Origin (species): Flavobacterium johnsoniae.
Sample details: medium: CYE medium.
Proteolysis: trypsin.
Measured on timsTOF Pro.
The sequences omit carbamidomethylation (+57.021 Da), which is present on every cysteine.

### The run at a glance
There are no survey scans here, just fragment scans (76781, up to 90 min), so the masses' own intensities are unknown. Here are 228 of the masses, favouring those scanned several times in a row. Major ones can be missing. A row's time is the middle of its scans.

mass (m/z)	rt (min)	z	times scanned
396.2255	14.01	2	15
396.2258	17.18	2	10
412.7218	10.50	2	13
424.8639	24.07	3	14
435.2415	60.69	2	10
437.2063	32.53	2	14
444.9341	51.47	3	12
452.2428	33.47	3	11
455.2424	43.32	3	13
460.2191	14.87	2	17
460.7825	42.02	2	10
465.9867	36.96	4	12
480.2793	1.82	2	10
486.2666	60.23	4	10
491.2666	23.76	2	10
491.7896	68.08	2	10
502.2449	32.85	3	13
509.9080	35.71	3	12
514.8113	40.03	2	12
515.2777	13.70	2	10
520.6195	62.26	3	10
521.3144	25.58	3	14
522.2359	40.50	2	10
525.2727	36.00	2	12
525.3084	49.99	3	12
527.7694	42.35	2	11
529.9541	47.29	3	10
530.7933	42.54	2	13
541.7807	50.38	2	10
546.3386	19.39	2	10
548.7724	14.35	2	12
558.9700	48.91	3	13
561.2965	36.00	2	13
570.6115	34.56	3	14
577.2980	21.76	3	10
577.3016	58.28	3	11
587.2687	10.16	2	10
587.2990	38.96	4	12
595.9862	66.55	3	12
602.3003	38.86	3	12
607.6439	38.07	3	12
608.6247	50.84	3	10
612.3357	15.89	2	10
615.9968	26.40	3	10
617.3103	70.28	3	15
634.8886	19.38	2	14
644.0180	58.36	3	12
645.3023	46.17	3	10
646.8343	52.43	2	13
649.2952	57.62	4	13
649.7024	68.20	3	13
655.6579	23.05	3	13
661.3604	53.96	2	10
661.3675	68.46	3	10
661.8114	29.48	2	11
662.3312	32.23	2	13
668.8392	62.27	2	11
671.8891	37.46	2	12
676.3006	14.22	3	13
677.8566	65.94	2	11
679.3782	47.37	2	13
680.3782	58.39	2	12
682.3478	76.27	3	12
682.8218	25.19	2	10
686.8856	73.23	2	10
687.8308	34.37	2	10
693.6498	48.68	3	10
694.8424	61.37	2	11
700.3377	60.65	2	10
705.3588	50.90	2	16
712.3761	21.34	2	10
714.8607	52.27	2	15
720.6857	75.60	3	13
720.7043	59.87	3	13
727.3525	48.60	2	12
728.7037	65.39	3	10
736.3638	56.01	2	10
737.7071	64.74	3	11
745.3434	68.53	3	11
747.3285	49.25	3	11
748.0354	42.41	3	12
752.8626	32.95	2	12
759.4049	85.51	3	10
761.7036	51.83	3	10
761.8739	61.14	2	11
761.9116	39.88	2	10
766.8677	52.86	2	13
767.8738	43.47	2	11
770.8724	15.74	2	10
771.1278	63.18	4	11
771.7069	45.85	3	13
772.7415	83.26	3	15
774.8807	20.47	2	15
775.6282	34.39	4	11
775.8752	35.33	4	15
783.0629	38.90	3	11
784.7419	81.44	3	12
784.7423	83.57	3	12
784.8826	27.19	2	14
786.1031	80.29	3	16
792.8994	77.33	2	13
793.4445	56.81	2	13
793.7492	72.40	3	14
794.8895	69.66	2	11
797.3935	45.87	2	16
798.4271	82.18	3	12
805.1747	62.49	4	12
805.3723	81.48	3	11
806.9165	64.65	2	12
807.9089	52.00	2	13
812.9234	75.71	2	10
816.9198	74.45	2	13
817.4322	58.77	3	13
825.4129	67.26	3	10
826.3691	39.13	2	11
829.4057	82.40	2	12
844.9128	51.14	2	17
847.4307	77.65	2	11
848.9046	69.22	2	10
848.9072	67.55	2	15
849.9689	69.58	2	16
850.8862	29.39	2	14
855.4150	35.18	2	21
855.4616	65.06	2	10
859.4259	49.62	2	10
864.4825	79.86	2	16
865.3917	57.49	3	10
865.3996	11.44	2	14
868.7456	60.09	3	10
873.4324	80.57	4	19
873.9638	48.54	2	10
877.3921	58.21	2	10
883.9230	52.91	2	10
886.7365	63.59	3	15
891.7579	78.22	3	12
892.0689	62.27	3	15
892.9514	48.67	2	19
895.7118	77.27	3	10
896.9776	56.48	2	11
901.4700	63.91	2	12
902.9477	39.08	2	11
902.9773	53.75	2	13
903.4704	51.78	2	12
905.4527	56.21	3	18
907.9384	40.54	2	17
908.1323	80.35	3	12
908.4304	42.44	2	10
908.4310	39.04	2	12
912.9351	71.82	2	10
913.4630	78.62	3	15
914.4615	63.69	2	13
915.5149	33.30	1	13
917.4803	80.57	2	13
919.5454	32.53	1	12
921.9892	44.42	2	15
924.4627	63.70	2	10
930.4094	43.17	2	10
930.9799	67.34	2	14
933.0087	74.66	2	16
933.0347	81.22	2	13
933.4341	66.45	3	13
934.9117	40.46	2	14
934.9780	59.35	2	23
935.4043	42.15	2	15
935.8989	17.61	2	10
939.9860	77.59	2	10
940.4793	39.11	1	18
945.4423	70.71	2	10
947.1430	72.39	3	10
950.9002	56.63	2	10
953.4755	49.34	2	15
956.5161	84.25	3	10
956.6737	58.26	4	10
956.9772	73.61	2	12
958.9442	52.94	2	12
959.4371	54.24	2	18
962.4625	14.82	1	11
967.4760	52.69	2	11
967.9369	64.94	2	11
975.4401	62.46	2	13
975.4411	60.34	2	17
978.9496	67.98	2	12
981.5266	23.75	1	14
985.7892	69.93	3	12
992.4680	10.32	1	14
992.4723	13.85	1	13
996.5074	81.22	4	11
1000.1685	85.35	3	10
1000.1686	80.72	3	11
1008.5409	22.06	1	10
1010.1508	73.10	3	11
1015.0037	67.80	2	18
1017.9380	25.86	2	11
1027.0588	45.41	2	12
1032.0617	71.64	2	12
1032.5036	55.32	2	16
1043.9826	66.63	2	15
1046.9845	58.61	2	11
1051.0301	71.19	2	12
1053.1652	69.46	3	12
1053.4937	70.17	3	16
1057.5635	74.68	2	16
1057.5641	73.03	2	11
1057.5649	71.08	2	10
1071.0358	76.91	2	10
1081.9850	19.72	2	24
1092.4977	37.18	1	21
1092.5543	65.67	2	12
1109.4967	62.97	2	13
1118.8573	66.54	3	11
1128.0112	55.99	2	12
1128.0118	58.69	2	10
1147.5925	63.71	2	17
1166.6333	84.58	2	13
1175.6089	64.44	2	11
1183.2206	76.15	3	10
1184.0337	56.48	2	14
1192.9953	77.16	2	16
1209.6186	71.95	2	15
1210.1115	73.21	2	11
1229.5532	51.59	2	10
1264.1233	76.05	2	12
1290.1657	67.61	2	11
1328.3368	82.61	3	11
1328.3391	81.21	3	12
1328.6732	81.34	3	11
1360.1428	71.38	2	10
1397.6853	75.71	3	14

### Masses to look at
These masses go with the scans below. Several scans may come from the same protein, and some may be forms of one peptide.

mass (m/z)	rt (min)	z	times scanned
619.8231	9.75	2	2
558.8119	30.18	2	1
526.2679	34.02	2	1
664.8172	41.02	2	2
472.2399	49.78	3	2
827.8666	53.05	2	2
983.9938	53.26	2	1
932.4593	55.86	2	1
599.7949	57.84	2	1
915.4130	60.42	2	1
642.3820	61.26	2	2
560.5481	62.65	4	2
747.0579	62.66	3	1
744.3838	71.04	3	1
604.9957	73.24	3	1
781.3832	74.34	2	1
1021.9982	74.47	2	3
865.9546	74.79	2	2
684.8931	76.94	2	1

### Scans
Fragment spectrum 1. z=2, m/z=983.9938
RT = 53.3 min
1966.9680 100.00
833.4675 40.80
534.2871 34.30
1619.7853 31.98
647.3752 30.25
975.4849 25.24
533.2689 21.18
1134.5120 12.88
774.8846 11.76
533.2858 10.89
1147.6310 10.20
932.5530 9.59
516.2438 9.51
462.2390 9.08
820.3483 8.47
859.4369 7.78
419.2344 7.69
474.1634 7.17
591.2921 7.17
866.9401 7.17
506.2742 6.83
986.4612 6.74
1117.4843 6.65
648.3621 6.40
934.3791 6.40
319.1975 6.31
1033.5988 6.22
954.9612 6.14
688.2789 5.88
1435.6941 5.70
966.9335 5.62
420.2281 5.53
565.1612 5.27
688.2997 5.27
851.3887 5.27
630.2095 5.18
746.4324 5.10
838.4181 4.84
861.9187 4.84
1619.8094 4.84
Annotated peaks:
y3	319.1975
y5	534.2871
y6	647.3752
y7	746.4324
y8	833.4675
y9	932.5530
y10	1033.5988
y11	1147.6310
y15++	774.8846
y16	1619.7853
y17++	866.9401
b4	419.2344
b5	533.2689
b8	820.3483
b9	934.3791
b11	1134.5120
b5-NH3	516.2438
b7-NH3	688.2997
b11-NH3	1117.4843
p-NH3++	975.4849
p	1966.9680
Sequence: AYIANGDDNTVSVINTATK (confidence 0.99)

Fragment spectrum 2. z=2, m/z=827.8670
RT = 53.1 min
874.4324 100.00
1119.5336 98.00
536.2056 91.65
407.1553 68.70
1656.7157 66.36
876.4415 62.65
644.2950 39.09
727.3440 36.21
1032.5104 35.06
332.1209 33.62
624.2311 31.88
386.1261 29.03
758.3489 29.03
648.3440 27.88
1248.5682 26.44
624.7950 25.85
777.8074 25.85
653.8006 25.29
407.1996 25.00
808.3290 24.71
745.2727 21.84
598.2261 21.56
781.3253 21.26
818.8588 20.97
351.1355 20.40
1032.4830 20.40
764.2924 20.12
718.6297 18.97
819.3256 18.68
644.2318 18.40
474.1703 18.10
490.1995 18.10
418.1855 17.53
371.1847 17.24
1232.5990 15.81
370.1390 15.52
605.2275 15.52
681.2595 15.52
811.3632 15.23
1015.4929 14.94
Annotated peaks:
y3	407.1996
y5	648.3440
y7	874.4324
y9	1032.5104
y10	1119.5336
y11	1248.5682
y11++	624.7950
b4	407.1553
b5	536.2056
y9-NH3	1015.4929
y12-H2O++	644.2950
b3-H2O	332.1209
b6-H2O	605.2275
p-H2O++	818.8588
Sequence: DSFGESGTPEQLMEK (confidence 0.90)

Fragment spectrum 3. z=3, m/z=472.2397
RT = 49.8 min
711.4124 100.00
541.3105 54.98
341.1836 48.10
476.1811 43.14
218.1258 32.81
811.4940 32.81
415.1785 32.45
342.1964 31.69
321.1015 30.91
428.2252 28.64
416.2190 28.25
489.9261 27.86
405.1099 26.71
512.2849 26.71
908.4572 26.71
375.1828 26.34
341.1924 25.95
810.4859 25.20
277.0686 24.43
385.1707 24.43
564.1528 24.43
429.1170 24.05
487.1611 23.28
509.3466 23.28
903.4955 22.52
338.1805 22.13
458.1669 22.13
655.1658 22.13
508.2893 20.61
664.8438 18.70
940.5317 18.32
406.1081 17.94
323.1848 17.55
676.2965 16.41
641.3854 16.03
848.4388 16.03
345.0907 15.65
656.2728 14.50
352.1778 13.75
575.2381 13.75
Annotated peaks:
y3	341.1924
y4	428.2252
y5	541.3105
y7	711.4124
y8	810.4859
b4	476.1811
y3-H2O	323.1848
b4-H2O	458.1669
int. ISH	338.1805
int. CDE	405.1099
Sequence: SICDEVAVISHGK (confidence 0.99)

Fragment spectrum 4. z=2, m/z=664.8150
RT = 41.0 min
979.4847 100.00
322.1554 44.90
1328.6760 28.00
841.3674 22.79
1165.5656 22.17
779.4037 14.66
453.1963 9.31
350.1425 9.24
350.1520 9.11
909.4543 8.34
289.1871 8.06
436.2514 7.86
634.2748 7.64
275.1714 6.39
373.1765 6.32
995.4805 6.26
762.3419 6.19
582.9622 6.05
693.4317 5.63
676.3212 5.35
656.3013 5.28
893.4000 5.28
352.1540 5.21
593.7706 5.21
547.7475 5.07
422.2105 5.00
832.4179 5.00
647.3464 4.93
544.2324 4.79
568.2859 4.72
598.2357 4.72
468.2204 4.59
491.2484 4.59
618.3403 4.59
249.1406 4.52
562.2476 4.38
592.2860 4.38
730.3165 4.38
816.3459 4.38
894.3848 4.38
Annotated peaks:
y3	289.1871
y4	436.2514
y7	779.4037
y9	979.4847
y10	1165.5656
b2	350.1520
y6-H2O	647.3464
a2	322.1554
p-NH3++	656.3013
Sequence: YWAENQTFAAK (confidence 0.99)

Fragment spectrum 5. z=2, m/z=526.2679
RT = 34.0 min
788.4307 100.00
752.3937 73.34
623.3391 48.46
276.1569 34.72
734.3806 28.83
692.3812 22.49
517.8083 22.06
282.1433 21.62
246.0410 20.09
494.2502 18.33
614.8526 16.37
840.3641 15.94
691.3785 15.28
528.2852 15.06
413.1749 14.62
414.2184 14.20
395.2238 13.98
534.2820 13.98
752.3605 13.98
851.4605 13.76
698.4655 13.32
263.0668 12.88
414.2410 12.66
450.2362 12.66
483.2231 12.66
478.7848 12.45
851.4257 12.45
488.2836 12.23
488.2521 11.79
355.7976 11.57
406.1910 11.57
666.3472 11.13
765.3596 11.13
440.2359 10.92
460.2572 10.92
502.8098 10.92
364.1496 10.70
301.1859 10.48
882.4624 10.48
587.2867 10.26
Annotated peaks:
y2	276.1569
y5	623.3391
y6	752.3937
y7	851.4605
y4-H2O	534.2820
y6-H2O	734.3806
b3-H2O	282.1433
int. EAY	364.1496
Sequence: EAVEAYIEK (confidence 0.99)

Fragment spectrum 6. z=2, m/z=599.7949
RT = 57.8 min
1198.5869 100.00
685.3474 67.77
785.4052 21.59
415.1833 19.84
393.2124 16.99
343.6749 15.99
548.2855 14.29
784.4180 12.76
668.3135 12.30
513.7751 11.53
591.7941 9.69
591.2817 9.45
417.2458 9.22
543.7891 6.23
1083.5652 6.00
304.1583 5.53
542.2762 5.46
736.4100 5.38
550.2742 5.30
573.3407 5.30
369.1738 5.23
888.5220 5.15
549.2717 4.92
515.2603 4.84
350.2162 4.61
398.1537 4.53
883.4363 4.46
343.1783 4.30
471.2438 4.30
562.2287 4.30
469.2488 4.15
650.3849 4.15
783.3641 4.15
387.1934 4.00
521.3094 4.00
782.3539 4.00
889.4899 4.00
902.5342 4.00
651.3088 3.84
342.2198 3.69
Annotated peaks:
y2	304.1583
y3	417.2458
y4	548.2855
y5	685.3474
y5++	343.1783
y6	784.4180
y8++	513.7751
y9	1083.5652
y9++	542.2762
b4	415.1833
b6	651.3088
b7	782.3539
y5-NH3	668.3135
b4-NH3	398.1537
p-NH3++	591.2817
p	1198.5869
Sequence: N(deam)GELVHMLER (confidence 0.99)

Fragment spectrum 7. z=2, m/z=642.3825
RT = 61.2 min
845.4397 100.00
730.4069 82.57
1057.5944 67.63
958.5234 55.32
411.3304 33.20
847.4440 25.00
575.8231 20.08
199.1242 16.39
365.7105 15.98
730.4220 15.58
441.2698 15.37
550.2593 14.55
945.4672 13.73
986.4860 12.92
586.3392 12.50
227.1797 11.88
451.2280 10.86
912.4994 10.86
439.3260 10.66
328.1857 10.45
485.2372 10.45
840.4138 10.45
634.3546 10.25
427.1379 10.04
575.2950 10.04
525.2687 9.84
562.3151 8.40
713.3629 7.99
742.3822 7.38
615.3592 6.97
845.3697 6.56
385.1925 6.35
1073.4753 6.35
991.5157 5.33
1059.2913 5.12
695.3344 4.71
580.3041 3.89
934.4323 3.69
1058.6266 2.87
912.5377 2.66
Annotated peaks:
y6	562.3151
y8	730.4069
y8++	365.7105
y9	845.4397
y10	958.5234
y11	1057.5944
b2	227.1797
b4	439.3260
int. VID	328.1857
int. LVID	441.2698
int. PASGAT	485.2372
Sequence: LLVIDPASGATVK (confidence 0.90)

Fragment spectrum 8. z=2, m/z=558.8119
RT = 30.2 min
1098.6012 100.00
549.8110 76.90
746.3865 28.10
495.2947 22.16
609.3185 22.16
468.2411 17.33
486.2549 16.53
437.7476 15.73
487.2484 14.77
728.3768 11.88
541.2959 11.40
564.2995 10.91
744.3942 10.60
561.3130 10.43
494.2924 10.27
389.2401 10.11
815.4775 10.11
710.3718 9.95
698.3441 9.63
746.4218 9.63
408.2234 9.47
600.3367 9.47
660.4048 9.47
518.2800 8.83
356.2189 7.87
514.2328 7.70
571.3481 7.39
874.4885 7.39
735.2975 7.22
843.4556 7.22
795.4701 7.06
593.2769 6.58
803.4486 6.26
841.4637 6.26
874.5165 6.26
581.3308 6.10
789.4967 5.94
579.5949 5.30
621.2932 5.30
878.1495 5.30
Annotated peaks:
y3	389.2401
y4	518.2800
y6	746.3865
y7	874.4885
y7++	437.7476
y8++	494.2924
b4	486.2549
b6	728.3768
b7	841.4637
b4-H2O	468.2411
b5-H2O	581.3308
b6-H2O	710.3718
p-H2O++	549.8110
int. LEI	356.2189
Sequence: EIKDLEIEK (confidence 0.99)

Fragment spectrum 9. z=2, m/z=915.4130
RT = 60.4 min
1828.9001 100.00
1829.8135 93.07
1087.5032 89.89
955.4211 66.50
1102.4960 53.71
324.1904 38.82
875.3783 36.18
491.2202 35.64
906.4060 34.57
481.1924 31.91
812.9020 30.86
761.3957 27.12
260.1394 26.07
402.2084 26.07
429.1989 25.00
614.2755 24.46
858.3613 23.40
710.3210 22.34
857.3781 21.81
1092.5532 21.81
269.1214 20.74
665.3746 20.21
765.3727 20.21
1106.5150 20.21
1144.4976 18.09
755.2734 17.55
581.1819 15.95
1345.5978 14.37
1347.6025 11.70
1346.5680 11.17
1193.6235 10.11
Annotated peaks:
y7	858.3613
y8	955.4211
y9	1102.4960
y11	1345.5978
b6	614.2755
b8	875.3783
b7-H2O	710.3210
b8-H2O	857.3781
p-H2O++	906.4060
int. PGN	269.1214
int. GEIE	429.1989
Sequence: GQGEIENFPGNYSDFR (confidence 0.90)

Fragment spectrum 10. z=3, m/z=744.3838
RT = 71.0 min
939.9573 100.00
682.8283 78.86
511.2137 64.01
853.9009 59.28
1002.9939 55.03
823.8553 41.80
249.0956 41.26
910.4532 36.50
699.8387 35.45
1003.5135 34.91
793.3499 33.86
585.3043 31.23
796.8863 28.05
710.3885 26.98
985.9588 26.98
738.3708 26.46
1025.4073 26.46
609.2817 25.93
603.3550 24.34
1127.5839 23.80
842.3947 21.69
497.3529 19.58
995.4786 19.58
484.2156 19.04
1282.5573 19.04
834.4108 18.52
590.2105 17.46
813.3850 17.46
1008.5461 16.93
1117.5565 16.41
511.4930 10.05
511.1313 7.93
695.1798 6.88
Annotated peaks:
y11++	682.8283
y13++	796.8863
y14++	853.9009
y15++	910.4532
y17++	1002.9939
p-H2O+++	738.3708
Sequence: LLQGLNDIDWSESIKESQR (confidence 0.90)

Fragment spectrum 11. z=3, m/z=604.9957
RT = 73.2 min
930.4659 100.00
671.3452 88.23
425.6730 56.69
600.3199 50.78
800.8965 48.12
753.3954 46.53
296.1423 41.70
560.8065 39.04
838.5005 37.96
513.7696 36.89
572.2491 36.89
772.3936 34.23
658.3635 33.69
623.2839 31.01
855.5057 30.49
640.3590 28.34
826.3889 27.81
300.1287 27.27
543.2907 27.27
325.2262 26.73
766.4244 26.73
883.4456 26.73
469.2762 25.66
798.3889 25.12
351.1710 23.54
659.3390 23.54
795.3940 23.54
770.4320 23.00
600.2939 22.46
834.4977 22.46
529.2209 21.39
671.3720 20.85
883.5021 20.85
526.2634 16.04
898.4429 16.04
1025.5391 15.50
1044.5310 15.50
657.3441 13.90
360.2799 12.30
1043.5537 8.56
Annotated peaks:
y4	600.3199
y5	671.3452
y6	772.3936
y8	930.4659
y9	1043.5537
b4	469.2762
b6	657.3441
b7	770.4320
b8	883.5021
y9-H2O	1025.5391
y9-NH3++	513.7696
b7-NH3	753.3954
a8	855.5057
int. NQG	300.1287
Sequence: LINQGMILGTTAYVYR (confidence 0.90)

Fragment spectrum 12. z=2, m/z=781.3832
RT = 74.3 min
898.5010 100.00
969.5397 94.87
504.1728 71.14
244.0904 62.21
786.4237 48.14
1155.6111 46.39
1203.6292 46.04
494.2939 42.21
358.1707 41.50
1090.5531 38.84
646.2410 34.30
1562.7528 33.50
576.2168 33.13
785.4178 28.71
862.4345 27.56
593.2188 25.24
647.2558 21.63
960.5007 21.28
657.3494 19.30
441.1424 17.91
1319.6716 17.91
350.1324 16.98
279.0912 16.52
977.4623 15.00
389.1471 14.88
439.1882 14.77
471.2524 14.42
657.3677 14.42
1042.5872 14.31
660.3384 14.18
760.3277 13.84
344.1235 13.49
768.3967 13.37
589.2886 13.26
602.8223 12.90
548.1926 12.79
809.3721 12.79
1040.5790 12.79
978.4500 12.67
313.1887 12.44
Annotated peaks:
y4	494.2939
y5	657.3677
y6	785.4178
y7	898.5010
y8	969.5397
y9	1040.5790
y10	1155.6111
b2	244.0904
b5	593.2188
y6-NH3	768.3967
b3-H2O	389.1471
b4-H2O	504.1728
b6-H2O	646.2410
b7-NH3	760.3277
int. AIQ	313.1887
int. YDA	350.1324
Sequence: ENYDAAIQYFISK (confidence 0.99)

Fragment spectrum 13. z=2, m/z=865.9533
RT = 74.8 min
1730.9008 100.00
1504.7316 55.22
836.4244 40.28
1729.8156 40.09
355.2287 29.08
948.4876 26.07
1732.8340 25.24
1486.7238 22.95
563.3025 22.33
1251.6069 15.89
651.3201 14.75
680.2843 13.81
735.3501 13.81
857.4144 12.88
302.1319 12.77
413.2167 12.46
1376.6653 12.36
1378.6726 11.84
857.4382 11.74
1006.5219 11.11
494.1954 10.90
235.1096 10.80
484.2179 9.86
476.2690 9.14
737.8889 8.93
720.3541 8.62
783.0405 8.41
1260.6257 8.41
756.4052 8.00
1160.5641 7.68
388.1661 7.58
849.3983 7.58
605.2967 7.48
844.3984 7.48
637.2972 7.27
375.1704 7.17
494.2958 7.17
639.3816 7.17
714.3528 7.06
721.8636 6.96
Annotated peaks:
y4	476.2690
y5	563.3025
y12	1376.6653
y13	1504.7316
b3	355.2287
b6	639.3816
y11-H2O++	651.3201
y13-H2O	1486.7238
p-NH3++	857.4382
p	1730.9008
int. QGLN	413.2167
Sequence: LLQGLNDIDWSESIK (confidence 0.90)

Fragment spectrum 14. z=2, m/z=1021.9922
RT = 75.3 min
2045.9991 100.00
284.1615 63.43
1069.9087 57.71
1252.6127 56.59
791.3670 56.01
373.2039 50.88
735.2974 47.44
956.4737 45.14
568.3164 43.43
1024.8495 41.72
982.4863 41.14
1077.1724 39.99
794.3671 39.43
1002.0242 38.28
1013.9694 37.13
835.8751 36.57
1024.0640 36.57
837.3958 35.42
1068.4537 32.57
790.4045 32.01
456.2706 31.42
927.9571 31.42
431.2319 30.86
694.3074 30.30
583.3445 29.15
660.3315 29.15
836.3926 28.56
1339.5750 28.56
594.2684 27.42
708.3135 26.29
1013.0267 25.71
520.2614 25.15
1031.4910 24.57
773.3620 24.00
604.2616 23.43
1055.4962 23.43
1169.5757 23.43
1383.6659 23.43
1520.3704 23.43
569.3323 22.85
Annotated peaks:
y6	594.2684
y12	1252.6127
y13	1383.6659
y16++	835.8751
y18++	927.9571
b4	373.2039
b7	660.3315
b8	791.3670
b3-H2O	284.1615
b8-H2O	773.3620
Sequence: STIAVGMMPAELTFSSDGTK (confidence 0.90)

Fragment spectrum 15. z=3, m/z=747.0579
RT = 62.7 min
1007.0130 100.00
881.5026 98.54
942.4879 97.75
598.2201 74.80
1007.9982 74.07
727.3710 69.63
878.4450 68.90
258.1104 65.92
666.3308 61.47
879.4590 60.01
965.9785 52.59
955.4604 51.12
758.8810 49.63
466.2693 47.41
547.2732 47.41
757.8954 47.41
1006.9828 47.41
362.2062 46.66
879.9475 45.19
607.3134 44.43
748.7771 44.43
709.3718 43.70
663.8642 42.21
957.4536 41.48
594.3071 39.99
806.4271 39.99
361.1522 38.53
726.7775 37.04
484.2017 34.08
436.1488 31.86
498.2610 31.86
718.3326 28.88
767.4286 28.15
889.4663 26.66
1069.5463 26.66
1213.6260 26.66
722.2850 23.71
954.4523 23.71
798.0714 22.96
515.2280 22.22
Annotated peaks:
y8++	498.2610
y10	1213.6260
y10++	607.3134
y11++	663.8642
y14++	806.4271
y16++	878.4450
y17++	942.4879
y18++	1007.0130
b4-H2O	466.2693
Sequence: LIEQGSVGEIFADPKHELTR (confidence 0.90)

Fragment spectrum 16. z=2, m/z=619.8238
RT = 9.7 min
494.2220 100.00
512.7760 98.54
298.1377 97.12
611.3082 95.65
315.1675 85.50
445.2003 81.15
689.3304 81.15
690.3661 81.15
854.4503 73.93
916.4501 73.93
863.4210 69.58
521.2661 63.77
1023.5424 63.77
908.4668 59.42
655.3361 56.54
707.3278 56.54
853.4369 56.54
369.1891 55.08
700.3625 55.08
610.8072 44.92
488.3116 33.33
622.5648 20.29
Annotated peaks:
y4	488.3116
y6	690.3661
y7	853.4369
y9	1023.5424
b3	315.1675
b3-NH3	298.1377
p-H2O++	610.8072
p-NH3++	611.3082
int. SDKN	445.2003
int. YSDK	494.2220
Sequence: QSVAYSDKNVK (confidence 0.99)

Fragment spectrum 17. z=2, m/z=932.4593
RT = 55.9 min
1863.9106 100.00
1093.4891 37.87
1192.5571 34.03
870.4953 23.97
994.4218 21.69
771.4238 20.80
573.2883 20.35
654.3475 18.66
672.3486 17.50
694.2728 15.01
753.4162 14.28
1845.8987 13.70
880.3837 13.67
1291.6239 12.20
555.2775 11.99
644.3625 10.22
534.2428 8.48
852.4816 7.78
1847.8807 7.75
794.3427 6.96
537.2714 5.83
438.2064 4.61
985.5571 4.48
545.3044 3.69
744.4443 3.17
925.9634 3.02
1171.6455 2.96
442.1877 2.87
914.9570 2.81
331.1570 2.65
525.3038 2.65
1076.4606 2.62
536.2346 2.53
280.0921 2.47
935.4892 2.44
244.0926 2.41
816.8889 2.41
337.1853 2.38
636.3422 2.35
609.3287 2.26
Annotated peaks:
y5	534.2428
y6	694.2728
y8	880.3837
y9	994.4218
y10	1093.4891
y11	1192.5571
y12	1291.6239
b6	573.2883
b7	672.3486
b8	771.4238
b9	870.4953
y10-NH3	1076.4606
b5-H2O	442.1877
b6-H2O	555.2775
b7-H2O	654.3475
b8-H2O	753.4162
b9-H2O	852.4816
a7	644.3625
p	1863.9106
Sequence: AEGTTLVVVNSVCGCAAR (confidence 0.90)

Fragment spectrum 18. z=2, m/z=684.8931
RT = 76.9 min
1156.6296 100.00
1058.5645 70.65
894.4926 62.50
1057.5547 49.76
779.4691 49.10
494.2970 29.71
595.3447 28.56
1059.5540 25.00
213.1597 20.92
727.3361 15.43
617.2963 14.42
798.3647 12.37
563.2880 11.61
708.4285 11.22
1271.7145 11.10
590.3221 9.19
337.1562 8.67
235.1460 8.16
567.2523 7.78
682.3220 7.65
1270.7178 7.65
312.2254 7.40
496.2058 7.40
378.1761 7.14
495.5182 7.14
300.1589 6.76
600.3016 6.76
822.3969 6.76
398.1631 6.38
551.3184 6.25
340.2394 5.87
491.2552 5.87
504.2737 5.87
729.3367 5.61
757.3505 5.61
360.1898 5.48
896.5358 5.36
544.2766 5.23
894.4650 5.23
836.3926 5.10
Annotated peaks:
y4	494.2970
y5	595.3447
y6	708.4285
y7	779.4691
y8	894.4926
y9	1057.5547
y10	1156.6296
b2	213.1597
b3	312.2254
b5	590.3221
Sequence: VLVYDALTYALK (confidence 0.99)

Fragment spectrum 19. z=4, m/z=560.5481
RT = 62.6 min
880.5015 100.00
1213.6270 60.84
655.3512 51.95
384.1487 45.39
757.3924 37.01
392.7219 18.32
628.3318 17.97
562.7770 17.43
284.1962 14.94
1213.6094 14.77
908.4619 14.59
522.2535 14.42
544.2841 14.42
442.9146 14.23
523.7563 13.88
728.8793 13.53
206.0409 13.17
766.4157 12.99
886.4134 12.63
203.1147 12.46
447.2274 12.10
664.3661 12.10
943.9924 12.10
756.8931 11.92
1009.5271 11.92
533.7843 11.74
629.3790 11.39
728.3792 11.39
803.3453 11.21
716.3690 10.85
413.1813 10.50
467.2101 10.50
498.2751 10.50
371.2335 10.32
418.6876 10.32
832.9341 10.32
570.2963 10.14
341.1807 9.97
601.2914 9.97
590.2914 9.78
Annotated peaks:
y5	655.3512
y7	880.5015
y8++	498.2751
y9++	533.7843
y10	1213.6270
y11+++	442.9146
y12++	728.3792
y13++	756.8931
b6	628.3318
y3-H2O	371.2335
b8-H2O	766.4157
b10-NH3	1009.5271
int. DPK	341.1807
y12++ M+1	728.8793
Sequence: LIEQGSVGEIFADPKHELTR (confidence 0.90)

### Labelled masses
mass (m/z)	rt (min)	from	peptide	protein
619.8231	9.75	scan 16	QSVAYSDKNVK	Transketolase (A0A1M5KEY9)
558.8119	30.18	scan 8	EIKDLEIEK	ABC transporter related (A5F9X7)
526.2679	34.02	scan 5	EAVEAYIEK	leuS
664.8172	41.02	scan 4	YWAENQTFAAK	leuS
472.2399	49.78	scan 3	SICDEVAVISHGK	ABC transporter, ATPase subunit (A5FCR6)
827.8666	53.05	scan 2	DSFGESGTPEQLMEK	Transketolase (A0A1M5KEY9)
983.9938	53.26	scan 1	AYIANGDDNTVSVINTATK	40-residue YVTN family beta-propeller repeat protein (A5FFE0)
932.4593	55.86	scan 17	AEGTTLVVVNSVCGCAAR	Putative bacilliredoxin, YphP/YqiW family (A0A1M5RDR2)
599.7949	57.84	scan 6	N(deam)GELVHMLER	Putative bacilliredoxin, YphP/YqiW family (A0A1M5RDR2)
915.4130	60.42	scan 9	GQGEIENFPGNYSDFR	ABC transporter related (A5F9X7)
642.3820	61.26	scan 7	LLVIDPASGATVK	40-residue YVTN family beta-propeller repeat protein (A5FFE0)
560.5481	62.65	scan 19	LIEQGSVGEIFADPKHELTR	ABC transporter, ATPase subunit (A5FCR6)
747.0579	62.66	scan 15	LIEQGSVGEIFADPKHELTR	ABC transporter, ATPase subunit (A5FCR6)
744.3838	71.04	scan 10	LLQGLNDIDWSESIKESQR	leuS
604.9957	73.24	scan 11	LINQGMILGTTAYVYR	leuS
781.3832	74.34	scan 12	ENYDAAIQYFISK	ABC transporter, ATPase subunit (A5FCR6)
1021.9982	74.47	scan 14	STIAVGMMPAELTFSSDGTK	40-residue YVTN family beta-propeller repeat protein (A5FFE0)
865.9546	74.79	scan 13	LLQGLNDIDWSESIK	leuS
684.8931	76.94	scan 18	VLVYDALTYALK	40-residue YVTN family beta-propeller repeat protein (A5FFE0)

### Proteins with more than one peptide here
- Scans 1, 7, 14 and 18: 4 peptides of 40-residue YVTN family beta-propeller repeat protein (Fjoh_3065, A5FFE0). These scans cover residues 115-127 and 158-208 of its 356 residues.
- Scans 2 and 16: 2 peptides of Transketolase (SAMN05444388_10327, A0A1M5KEY9). These scans cover residues 97-107 and 284-298 of its 317 residues.
- Scans 3, 12, 15 and 19: 3 peptides of ABC transporter, ATPase subunit (Fjoh_3986, A5FCR6). These scans cover residues 206-238 and 321-333 of its 343 residues.
- Scans 4, 5, 10, 11 and 13: 5 peptides of Leucine--tRNA ligase (leuS, A5FMG2). These scans cover residues 15-25, 270-288, 345-353 and 647-662 of its 954 residues.
- Scans 6 and 17: 2 peptides of Putative bacilliredoxin, YphP/YqiW family (SAMN05444388_108102, A0A1M5RDR2). These scans cover residues 34-51 and 104-113 of its 136 residues.
- Scans 8 and 9: 2 peptides of ABC transporter related (Fjoh_4996, A5F9X7). These scans cover residues 506-521 and 565-573 of its 620 residues.